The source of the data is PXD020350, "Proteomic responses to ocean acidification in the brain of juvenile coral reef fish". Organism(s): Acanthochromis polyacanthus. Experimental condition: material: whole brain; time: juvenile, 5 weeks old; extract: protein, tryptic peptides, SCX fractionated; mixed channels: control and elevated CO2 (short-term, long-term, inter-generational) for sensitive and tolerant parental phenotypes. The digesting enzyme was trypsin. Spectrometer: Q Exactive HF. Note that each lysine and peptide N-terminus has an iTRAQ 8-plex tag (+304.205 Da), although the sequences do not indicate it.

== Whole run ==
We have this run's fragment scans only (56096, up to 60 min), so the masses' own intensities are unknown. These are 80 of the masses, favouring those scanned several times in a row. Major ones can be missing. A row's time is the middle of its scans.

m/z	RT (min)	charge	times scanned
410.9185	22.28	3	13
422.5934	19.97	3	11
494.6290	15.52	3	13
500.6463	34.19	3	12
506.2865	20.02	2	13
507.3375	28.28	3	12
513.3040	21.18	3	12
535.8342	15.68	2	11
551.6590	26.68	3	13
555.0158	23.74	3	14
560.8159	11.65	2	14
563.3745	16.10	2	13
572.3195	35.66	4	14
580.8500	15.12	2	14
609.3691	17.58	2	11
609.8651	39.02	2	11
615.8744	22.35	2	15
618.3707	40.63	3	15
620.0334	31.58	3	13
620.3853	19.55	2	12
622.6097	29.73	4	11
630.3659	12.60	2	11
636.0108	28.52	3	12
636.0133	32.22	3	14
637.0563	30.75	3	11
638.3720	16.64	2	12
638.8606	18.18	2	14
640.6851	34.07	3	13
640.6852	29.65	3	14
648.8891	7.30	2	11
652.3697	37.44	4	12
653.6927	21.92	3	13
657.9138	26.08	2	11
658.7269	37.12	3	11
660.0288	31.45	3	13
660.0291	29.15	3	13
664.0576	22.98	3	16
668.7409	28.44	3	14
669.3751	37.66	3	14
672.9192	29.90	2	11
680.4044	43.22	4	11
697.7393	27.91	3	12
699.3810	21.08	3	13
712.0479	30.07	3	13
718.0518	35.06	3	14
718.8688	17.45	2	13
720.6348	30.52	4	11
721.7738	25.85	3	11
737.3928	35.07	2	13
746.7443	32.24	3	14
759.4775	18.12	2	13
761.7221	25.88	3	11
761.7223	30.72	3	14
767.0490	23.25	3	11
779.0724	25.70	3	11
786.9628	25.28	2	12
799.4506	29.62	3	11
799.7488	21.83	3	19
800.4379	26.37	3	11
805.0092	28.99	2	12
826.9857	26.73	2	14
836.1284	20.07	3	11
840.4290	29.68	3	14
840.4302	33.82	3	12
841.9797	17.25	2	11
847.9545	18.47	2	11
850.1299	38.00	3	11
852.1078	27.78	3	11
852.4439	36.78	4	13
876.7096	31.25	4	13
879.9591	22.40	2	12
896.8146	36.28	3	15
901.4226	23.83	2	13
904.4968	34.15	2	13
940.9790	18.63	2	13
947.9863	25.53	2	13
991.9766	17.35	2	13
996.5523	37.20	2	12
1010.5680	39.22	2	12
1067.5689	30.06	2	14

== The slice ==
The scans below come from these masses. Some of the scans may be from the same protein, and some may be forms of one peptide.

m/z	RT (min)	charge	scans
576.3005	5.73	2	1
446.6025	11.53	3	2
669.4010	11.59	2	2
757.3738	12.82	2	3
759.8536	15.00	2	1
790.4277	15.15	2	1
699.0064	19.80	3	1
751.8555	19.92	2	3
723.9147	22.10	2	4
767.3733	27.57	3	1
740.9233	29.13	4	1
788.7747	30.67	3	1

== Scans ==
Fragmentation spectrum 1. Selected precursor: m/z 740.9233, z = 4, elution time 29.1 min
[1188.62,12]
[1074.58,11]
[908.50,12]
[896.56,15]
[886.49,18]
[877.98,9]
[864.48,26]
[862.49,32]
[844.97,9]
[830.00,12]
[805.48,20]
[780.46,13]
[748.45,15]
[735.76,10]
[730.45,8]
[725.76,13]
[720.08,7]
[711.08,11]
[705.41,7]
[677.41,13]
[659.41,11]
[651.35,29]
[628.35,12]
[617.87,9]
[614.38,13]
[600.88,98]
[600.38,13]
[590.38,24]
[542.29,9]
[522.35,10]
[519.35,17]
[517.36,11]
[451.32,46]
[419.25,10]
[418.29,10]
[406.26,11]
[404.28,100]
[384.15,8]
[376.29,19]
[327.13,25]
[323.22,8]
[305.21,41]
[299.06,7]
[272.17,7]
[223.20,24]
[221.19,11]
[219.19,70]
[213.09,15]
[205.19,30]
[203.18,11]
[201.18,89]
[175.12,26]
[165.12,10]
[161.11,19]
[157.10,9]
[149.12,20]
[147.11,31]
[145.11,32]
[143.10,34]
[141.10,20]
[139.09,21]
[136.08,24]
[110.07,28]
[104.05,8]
Possible sequences:
  TLASAGGPDNLVMLDPGKYK at M+1, probability 99%
Protein: Alpha-adducin (A0A3Q1FI44)
Annotated peaks: 104.05 Imm-M | 136.08 Imm-Y | 305.21 tag ion | 327.13 int PDN | 384.15 int GPDN | 406.26 b1 | 451.32 y1 | 519.35 b2 | 590.38 b3 | 600.88 y5^2 | 614.38 y2 | 659.41 b4-H2O | 677.41 b4 | 730.45 b5-H2O | 748.45 b5 | 780.46 y8^2 | 805.48 b6 | 830.00 y9^2 | 862.49 b7 | 1074.58 b9 | 1188.62 b10

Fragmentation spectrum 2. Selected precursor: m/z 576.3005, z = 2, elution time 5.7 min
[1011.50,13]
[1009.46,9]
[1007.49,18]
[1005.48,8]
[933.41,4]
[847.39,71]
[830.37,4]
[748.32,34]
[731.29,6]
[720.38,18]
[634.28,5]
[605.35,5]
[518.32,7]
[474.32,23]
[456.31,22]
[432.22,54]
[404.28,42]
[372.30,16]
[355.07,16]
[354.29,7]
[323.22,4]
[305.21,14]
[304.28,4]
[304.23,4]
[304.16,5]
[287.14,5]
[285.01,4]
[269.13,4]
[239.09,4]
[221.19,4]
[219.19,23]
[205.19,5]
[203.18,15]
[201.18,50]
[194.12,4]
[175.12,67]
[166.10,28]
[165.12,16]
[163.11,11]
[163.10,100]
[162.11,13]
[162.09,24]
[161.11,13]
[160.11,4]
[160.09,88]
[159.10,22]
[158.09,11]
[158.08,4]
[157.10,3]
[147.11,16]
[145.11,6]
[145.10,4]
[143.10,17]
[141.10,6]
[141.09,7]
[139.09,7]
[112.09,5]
Possible sequences:
  VNSDQER, probability 99%
Protein: Alpha-adducin (A0A3Q1FI44)
Annotated peaks: 112.09 Imm-R-NH3 | 158.09 y1-NH3 | 175.12 y1 | 287.14 y2-NH3 | 304.16 y2 | 404.28 b1 | 432.22 y3 | 518.32 b2 | 605.35 b3 | 634.28 y5 | 720.38 b4 | 731.29 y6-NH3 | 748.32 y6

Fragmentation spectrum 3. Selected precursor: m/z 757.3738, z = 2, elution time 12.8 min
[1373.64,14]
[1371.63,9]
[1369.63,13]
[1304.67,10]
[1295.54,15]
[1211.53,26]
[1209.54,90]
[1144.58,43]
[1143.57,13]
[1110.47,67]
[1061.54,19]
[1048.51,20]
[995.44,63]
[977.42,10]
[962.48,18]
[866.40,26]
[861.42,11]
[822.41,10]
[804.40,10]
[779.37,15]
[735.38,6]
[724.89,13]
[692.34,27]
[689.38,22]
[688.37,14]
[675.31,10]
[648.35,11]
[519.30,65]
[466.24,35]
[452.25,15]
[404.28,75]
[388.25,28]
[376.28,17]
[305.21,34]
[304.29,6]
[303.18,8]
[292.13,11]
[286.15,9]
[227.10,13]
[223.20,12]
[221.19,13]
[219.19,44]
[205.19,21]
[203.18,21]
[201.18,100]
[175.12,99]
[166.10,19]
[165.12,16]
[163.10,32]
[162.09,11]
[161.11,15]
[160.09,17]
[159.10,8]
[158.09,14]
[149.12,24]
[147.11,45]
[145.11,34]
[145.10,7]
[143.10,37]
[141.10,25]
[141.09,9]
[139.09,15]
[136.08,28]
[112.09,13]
Possible sequences:
  VDESSPEYQR, probability 99%
Protein: Alpha-adducin (A0A3Q1FI44)
Annotated peaks: 112.09 Imm-R-NH3 | 136.08 Imm-Y | 158.09 y1-NH3 | 175.12 y1 | 286.15 y2-NH3 | 303.18 y2 | 305.21 tag ion | 376.28 a1 | 404.28 b1 | 466.24 y3 | 519.30 b2 | 648.35 b3 | 675.31 y5-NH3 | 692.34 y5 | 735.38 b4 | 779.37 y6 | 804.40 b5-H2O | 822.41 b5 | 866.40 y7 | 977.42 y8-H2O | 995.44 y8 | 1048.51 b7 | 1110.47 y9

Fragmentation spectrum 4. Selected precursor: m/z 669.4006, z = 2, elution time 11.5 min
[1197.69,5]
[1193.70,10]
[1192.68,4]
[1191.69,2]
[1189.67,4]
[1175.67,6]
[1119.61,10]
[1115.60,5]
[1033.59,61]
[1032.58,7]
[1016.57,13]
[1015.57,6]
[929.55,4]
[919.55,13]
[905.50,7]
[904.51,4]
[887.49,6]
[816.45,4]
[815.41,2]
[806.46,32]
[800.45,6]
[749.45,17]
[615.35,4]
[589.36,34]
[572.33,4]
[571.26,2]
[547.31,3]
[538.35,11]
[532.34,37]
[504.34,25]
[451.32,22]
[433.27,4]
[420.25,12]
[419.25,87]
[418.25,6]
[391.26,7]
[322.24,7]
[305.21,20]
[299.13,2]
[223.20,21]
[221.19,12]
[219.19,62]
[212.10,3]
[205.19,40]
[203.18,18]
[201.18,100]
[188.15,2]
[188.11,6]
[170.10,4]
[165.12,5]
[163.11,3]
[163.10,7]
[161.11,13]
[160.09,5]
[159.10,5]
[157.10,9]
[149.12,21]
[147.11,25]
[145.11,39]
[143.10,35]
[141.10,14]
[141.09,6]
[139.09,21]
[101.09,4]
Possible sequences:
  NLGPNSK, probability 99%
Protein: Alpha-adducin (A0A3Q1FI44)
Annotated peaks: 299.13 int PNS | 305.21 tag ion | 391.26 a1 | 419.25 b1 | 451.32 y1 | 504.34 a2 | 532.34 b2 | 538.35 y2 | 572.33 b3-NH3 | 589.36 b3 | 749.45 y4 | 800.45 b5 | 806.46 y5 | 887.49 b6 | 919.55 y6

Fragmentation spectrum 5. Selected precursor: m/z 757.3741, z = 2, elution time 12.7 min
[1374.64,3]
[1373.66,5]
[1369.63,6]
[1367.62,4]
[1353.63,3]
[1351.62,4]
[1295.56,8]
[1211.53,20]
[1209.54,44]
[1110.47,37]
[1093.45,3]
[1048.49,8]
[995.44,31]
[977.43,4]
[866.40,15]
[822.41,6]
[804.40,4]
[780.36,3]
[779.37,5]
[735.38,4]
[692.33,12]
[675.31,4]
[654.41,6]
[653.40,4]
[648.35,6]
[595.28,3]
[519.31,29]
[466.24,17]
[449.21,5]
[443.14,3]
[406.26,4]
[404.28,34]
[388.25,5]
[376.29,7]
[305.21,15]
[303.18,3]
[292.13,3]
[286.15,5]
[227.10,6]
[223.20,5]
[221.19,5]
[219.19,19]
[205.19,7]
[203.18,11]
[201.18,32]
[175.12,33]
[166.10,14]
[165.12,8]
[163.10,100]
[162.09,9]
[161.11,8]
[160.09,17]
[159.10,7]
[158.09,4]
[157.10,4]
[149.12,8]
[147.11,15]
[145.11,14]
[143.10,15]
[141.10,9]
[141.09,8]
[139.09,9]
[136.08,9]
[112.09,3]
The same precursor as scan 3 and at about the same time. Shared peaks include scan 3's y1, y2, y3, y5, y6, y7, y8 and y9.
Possible sequences:
  VDESSPEYQR, probability 99%
Protein: Alpha-adducin (A0A3Q1FI44)
Annotated peaks: 112.09 Imm-R-NH3 | 136.08 Imm-Y | 158.09 y1-NH3 | 175.12 y1 | 286.15 y2-NH3 | 303.18 y2 | 305.21 tag ion | 376.29 a1 | 404.28 b1 | 449.21 y3-NH3 | 466.24 y3 | 519.31 b2 | 595.28 y4 | 648.35 b3 | 675.31 y5-NH3 | 692.33 y5 | 735.38 b4 | 779.37 y6 | 804.40 b5-H2O | 822.41 b5 | 866.40 y7 | 977.43 y8-H2O | 995.44 y8 | 1093.45 y9-NH3 | 1110.47 y9

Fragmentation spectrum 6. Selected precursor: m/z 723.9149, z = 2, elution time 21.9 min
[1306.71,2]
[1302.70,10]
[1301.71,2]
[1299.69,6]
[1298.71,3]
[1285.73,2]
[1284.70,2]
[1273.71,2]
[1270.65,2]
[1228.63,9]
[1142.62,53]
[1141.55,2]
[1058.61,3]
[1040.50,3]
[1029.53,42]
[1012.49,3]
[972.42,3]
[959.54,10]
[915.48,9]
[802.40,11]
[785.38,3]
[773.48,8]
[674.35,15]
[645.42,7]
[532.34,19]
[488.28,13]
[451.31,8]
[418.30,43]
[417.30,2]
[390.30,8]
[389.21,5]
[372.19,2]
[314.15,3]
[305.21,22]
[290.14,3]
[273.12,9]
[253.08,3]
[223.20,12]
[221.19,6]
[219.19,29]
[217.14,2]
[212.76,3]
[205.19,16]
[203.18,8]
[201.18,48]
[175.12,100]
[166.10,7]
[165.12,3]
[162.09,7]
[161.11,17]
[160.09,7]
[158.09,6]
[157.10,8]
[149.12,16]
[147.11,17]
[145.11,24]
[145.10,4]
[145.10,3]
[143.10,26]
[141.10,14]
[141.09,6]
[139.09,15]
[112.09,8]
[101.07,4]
Possible sequences:
  INLQGEVVDR, probability 99%
Protein: Alpha-adducin (A0A3Q1FI44)
Annotated peaks: 101.07 Imm-Q | 112.09 Imm-R-NH3 | 158.09 y1-NH3 | 175.12 y1 | 273.12 y2-NH3 | 290.14 y2 | 305.21 tag ion | 372.19 y3-NH3 | 389.21 y3 | 390.30 a1 | 418.30 b1 | 488.28 y4 | 532.34 b2 | 645.42 b3 | 674.35 y6 | 773.48 b4 | 785.38 y7-NH3 | 802.40 y7 | 915.48 y8 | 959.54 b6 | 1012.49 y9-NH3 | 1029.53 y9 | 1058.61 b7

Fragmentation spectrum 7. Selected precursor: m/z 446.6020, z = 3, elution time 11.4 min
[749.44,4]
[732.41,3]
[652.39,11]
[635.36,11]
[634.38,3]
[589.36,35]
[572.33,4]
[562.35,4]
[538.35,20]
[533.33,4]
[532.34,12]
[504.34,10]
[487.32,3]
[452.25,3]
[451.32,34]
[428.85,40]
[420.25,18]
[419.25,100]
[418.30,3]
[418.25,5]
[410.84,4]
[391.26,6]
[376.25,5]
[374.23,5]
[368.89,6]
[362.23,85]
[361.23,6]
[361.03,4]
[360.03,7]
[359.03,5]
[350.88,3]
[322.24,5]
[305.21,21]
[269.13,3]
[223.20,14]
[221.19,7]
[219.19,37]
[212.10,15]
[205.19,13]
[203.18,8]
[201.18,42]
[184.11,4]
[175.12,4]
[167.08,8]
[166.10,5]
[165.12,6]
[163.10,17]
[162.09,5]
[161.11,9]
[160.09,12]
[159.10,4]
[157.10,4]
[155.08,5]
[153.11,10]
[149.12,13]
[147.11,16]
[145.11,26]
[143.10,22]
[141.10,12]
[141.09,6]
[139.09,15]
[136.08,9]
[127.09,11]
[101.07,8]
Same neutral mass as scan 4, in a different charge state and at about the same time. The peaks in common include that scan's b1, b2, b3, y1, y2 and y4.
Possible sequences:
  NLGPNSK, probability 99%
Protein: Alpha-adducin (A0A3Q1FI44)
Annotated peaks: 305.21 tag ion | 391.26 a1 | 419.25 b1 | 451.32 y1 | 504.34 a2 | 532.34 b2 | 538.35 y2 | 572.33 b3-NH3 | 589.36 b3 | 634.38 y3-H2O | 635.36 y3-NH3 | 652.39 y3 | 732.41 y4-NH3 | 749.44 y4

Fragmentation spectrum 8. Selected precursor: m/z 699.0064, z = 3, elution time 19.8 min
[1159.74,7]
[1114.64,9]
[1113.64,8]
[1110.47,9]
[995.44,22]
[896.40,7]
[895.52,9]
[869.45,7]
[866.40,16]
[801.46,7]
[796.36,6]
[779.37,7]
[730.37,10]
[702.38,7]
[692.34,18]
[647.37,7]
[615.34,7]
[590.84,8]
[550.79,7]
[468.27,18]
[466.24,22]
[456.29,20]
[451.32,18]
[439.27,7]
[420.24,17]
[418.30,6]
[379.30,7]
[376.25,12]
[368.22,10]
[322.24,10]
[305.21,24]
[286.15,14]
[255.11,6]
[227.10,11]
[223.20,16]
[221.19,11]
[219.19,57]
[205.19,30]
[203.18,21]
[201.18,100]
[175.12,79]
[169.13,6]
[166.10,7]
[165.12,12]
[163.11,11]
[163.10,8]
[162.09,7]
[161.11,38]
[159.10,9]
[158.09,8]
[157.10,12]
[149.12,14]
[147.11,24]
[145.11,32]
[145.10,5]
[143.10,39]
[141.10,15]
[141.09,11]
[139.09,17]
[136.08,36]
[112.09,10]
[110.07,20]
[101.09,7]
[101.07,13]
Compared with scan 5, the neutral mass is about 581.26 Da heavier. Shared peaks include that scan's y1, y3, y5, y6, y7, y8 and y9.
Possible sequences:
  YFDRVDESSPEYQR, probability 99%
Protein: Alpha-adducin (A0A3Q1FI44)
Annotated peaks: 101.07 Imm-Q | 112.09 Imm-R-NH3 | 136.08 Imm-Y | 158.09 y1-NH3 | 175.12 y1 | 286.15 y2-NH3 | 305.21 tag ion | 466.24 y3 | 468.27 b1 | 550.79 b6^2 | 615.34 b2 | 692.34 y5 | 702.38 a3 | 730.37 b3 | 779.37 y6 | 866.40 y7 | 869.45 b4-NH3 | 995.44 y8 | 1110.47 y9

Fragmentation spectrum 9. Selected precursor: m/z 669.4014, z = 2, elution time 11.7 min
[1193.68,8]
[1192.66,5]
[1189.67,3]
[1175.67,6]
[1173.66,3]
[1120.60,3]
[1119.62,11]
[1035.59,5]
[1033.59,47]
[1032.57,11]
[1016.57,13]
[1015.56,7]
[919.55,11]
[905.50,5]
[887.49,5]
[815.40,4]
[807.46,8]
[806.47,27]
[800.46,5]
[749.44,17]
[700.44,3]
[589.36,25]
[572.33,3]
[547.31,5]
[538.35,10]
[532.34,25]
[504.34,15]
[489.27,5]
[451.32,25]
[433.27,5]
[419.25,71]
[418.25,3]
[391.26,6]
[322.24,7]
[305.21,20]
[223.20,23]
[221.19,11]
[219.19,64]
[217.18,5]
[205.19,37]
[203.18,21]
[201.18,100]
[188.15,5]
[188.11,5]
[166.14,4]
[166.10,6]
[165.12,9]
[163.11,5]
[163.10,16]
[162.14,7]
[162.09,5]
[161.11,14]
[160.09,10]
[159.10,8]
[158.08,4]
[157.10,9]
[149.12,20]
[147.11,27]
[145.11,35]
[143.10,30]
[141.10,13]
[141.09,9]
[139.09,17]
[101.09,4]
The same precursor as scan 4 and at about the same time. The peaks in common include that scan's b3, b5, b6, y1, y2, y4, y5 and y6.
Possible sequences:
  NLGPNSK, probability 99%
Protein: Alpha-adducin (A0A3Q1FI44)
Annotated peaks: 305.21 tag ion | 391.26 a1 | 419.25 b1 | 451.32 y1 | 504.34 a2 | 532.34 b2 | 538.35 y2 | 572.33 b3-NH3 | 589.36 b3 | 749.44 y4 | 800.46 b5 | 806.47 y5 | 887.49 b6 | 919.55 y6

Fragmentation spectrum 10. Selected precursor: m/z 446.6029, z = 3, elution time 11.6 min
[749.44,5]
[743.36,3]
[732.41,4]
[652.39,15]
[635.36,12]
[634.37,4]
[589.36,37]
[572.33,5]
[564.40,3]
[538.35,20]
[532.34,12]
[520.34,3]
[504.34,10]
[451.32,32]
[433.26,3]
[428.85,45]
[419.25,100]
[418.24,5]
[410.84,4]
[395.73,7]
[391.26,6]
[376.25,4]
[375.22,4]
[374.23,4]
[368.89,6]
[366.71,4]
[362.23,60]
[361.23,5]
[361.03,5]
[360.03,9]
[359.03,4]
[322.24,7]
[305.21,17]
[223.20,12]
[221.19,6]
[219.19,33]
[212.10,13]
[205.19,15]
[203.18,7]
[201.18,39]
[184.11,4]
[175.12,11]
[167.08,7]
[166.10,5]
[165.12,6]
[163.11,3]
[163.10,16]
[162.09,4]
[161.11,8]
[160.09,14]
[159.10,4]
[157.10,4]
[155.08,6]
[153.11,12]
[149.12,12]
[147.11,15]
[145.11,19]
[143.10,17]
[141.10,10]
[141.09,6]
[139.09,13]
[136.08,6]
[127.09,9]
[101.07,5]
Same neutral mass as scan 4, in a different charge state and at about the same time. Shared peaks include scan 4's b1, b2, b3, y1, y2 and y4.
Possible sequences:
  NLGPNSK, probability 99%
Protein: Alpha-adducin (A0A3Q1FI44)
Annotated peaks: 305.21 tag ion | 366.71 y4-NH3^2 | 375.22 y4^2 | 391.26 a1 | 419.25 b1 | 451.32 y1 | 504.34 a2 | 520.34 y2-H2O | 532.34 b2 | 538.35 y2 | 572.33 b3-NH3 | 589.36 b3 | 634.37 y3-H2O | 635.36 y3-NH3 | 652.39 y3 | 732.41 y4-NH3 | 749.44 y4

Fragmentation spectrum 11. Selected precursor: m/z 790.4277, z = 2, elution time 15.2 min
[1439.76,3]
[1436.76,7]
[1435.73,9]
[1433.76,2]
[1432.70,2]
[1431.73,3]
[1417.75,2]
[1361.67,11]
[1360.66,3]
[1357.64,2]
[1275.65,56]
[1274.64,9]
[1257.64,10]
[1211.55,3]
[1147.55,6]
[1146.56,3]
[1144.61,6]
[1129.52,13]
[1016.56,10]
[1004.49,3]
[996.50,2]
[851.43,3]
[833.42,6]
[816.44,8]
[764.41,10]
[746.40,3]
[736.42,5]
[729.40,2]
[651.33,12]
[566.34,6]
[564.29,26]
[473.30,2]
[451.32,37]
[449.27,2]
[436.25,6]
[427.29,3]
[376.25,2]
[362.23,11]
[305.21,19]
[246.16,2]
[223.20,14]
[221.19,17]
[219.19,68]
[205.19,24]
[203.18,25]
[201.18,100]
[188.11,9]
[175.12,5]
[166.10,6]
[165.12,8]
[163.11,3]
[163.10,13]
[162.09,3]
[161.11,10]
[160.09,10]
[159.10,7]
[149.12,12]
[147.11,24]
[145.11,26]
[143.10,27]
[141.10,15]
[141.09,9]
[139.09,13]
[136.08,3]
Possible sequences:
  GSDSISYDK, probability 99%
Protein: Alpha-adducin (A0A3Q1FI44)
Annotated peaks: 136.08 Imm-Y | 305.21 tag ion | 362.23 b1 | 449.27 b2 | 451.32 y1 | 564.29 b3 | 566.34 y2 | 651.33 b4 | 729.40 y3 | 736.42 a5 | 746.40 b5-H2O | 764.41 b5 | 816.44 y4 | 833.42 b6-H2O | 851.43 b6 | 996.50 b7-H2O | 1016.56 y6 | 1129.52 b8

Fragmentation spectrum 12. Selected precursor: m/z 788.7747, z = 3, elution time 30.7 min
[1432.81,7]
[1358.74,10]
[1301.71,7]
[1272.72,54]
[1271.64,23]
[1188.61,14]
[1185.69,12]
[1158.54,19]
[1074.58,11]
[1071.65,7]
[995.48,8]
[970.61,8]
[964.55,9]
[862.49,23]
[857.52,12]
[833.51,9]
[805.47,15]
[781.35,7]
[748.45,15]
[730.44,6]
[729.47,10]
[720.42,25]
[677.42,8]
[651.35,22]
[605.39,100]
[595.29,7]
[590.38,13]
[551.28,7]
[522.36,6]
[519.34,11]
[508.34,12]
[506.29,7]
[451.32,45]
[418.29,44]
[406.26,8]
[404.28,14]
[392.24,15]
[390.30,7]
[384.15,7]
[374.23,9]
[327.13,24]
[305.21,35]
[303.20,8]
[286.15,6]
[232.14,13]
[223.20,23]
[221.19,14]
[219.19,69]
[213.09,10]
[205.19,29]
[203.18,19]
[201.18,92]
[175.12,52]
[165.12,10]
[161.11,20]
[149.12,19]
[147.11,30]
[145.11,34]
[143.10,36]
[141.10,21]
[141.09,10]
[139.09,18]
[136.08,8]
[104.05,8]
Possible sequences:
  TLASAGGPDNLVMLDPGK, probability 99%
Protein: Alpha-adducin (A0A3Q1FI44)
Annotated peaks: 104.05 Imm-M | 303.20 y3^2 | 327.13 int PDN | 384.15 int GPDN | 406.26 b1 | 451.32 y1 | 508.34 y2 | 519.34 b2 | 590.38 b3 | 605.39 y3 | 677.42 b4 | 720.42 y4 | 730.44 b5-H2O | 748.45 b5 | 805.47 b6 | 833.51 y5 | 862.49 b7 | 964.55 y6 | 1074.58 b9 | 1188.61 b10 | 1272.72 y9-H2O | 1301.71 b11

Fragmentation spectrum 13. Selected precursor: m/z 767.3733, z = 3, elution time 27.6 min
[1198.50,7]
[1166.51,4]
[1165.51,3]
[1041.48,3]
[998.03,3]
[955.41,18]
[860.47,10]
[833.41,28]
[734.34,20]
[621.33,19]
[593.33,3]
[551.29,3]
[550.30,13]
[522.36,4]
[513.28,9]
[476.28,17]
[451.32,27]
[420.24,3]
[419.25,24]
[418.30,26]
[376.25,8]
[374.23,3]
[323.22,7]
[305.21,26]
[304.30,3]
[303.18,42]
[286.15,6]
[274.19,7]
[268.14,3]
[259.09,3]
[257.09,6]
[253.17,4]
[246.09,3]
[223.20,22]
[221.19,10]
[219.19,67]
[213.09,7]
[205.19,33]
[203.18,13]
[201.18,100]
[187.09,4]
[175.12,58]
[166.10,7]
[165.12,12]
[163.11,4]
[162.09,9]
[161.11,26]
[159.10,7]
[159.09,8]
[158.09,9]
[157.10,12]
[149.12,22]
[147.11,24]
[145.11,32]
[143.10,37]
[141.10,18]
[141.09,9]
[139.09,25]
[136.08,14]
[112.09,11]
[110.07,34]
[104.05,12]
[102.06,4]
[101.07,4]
Possible sequences:
  NMAPDLRQDFNMMEQR, probability 90%
Protein: Alpha-adducin (A0A3Q1FI44)
Annotated peaks: 101.07 Imm-Q | 102.06 Imm-E | 104.05 Imm-M | 112.09 Imm-R-NH3 | 158.09 y1-NH3 | 175.12 y1 | 286.15 y2-NH3 | 303.18 y2 | 305.21 tag ion | 419.25 b1 | 513.28 int DLRQ | 550.30 b2 | 593.33 a3 | 621.33 b3 | 734.34 y11^2 | 833.41 b5 | 955.41 y7 | 1198.50 y9

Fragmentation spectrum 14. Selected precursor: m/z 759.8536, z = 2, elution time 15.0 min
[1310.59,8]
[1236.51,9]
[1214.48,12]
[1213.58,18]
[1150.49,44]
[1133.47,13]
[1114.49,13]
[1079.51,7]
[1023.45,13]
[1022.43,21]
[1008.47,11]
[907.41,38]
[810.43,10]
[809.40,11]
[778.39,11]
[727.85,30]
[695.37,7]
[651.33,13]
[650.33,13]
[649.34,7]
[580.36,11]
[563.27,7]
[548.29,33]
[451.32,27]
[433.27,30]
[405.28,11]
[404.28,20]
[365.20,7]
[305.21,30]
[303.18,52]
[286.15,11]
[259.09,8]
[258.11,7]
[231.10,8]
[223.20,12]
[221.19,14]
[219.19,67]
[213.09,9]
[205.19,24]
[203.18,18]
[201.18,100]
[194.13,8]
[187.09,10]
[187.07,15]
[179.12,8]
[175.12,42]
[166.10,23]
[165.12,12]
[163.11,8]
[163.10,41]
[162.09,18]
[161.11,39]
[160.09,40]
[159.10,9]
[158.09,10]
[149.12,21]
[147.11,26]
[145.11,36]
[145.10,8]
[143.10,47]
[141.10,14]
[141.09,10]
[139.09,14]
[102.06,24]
Possible sequences:
  QDFNM[+15.9949]MEQR, probability 90%
  QDFNMM[+15.9949]EQR, probability 10%
Protein: Alpha-adducin (A0A3Q1FI44)
Annotated peaks (best match): 102.06 Imm-E | 158.09 y1-NH3 | 175.12 y1 | 286.15 y2-NH3 | 303.18 y2 | 305.21 tag ion | 405.28 a1 | 433.27 b1 | 548.29 b2 | 563.27 y4 | 695.37 b3 | 727.85 precursor-CH4SO^2 | 809.40 b4 | 907.41 y7-CH4SO | 1022.43 y8-CH4SO

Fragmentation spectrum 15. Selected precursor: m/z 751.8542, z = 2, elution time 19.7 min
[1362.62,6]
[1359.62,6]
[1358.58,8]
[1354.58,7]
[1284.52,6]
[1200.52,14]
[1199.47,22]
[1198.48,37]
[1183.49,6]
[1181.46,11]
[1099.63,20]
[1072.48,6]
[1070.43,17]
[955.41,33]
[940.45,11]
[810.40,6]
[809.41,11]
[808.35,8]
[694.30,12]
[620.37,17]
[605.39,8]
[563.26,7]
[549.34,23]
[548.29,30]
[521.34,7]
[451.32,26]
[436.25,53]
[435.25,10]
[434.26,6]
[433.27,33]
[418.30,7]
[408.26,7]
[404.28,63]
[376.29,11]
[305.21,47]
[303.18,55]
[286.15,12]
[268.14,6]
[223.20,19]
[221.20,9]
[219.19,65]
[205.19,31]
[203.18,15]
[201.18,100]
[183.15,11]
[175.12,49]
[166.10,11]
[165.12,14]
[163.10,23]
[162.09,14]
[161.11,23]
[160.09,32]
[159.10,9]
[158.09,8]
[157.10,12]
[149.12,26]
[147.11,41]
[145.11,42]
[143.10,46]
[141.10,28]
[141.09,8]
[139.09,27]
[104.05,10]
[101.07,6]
Compared with scan 14, this peptide measures about 16.00 Da lighter. Recurring here: scan 14's b1, b2, b4, y1, y2 and y4.
Possible sequences:
  QDFNMMEQR, probability 99%
Protein: Alpha-adducin (A0A3Q1FI44)
Annotated peaks: 101.07 Imm-Q | 104.05 Imm-M | 158.09 y1-NH3 | 175.12 y1 | 286.15 y2-NH3 | 303.18 y2 | 305.21 tag ion | 433.27 b1 | 548.29 b2 | 563.26 y4 | 694.30 y5 | 808.35 y6 | 809.41 b4 | 940.45 b5 | 955.41 y7 | 1070.43 y8 | 1183.49 b7-NH3 | 1200.52 b7

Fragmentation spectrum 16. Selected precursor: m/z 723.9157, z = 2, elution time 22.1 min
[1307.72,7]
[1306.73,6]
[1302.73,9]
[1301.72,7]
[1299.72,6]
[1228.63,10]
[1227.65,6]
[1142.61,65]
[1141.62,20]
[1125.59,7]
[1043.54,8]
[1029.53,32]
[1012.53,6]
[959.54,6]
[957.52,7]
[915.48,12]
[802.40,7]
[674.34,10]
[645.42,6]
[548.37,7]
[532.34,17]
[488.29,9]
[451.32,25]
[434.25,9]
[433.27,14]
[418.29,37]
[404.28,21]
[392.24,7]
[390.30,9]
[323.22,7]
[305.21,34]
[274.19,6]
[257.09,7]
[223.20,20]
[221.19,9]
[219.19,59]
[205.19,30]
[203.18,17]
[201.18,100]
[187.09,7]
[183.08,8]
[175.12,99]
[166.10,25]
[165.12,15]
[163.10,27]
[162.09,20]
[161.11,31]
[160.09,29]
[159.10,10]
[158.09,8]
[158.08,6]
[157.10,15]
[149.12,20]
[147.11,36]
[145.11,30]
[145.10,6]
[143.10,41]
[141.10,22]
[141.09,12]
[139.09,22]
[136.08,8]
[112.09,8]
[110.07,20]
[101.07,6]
The same precursor as scan 6 and at about the same time. Shared peaks include scan 6's b3, b6, y1, y4, y6, y7, y8 and y9.
Possible sequences:
  INLQGEVVDR, probability 99%
Protein: Alpha-adducin (A0A3Q1FI44)
Annotated peaks: 101.07 Imm-Q | 112.09 Imm-R-NH3 | 158.09 y1-NH3 | 175.12 y1 | 305.21 tag ion | 390.30 a1 | 418.29 b1 | 488.29 y4 | 532.34 b2 | 645.42 b3 | 674.34 y6 | 802.40 y7 | 915.48 y8 | 959.54 b6 | 1029.53 y9

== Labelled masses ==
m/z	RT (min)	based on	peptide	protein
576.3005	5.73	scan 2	VNSDQER	Alpha-adducin (A0A3Q1FI44)
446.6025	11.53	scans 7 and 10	NLGPNSK	Alpha-adducin (A0A3Q1FI44)
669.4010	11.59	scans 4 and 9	NLGPNSK	Alpha-adducin (A0A3Q1FI44)
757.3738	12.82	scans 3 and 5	VDESSPEYQR	Alpha-adducin (A0A3Q1FI44)
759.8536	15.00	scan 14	QDFNM[+15.9949]MEQR (site uncertain)	Alpha-adducin (A0A3Q1FI44)
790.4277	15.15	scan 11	GSDSISYDK	Alpha-adducin (A0A3Q1FI44)
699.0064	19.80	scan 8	YFDRVDESSPEYQR	Alpha-adducin (A0A3Q1FI44)
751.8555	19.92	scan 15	QDFNMMEQR	Alpha-adducin (A0A3Q1FI44)
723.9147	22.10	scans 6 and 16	INLQGEVVDR	Alpha-adducin (A0A3Q1FI44)
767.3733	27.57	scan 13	NMAPDLRQDFNMMEQR	Alpha-adducin (A0A3Q1FI44)
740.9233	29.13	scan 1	TLASAGGPDNLVMLDPGKYK at M+1	Alpha-adducin (A0A3Q1FI44)
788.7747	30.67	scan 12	TLASAGGPDNLVMLDPGK	Alpha-adducin (A0A3Q1FI44)

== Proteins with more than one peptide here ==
- Scans 1, 2, 3, 4, 5, 6, 7, 8, 9, 10, 11, 12, 13, 14, 15 and 16: 10 peptides of Alpha-adducin (A0A3Q1FI44). These scans cover residues 24-37, 40-55, 132-140, 173-179, 200-209, 289-295 and 331-350 of its 833 residues.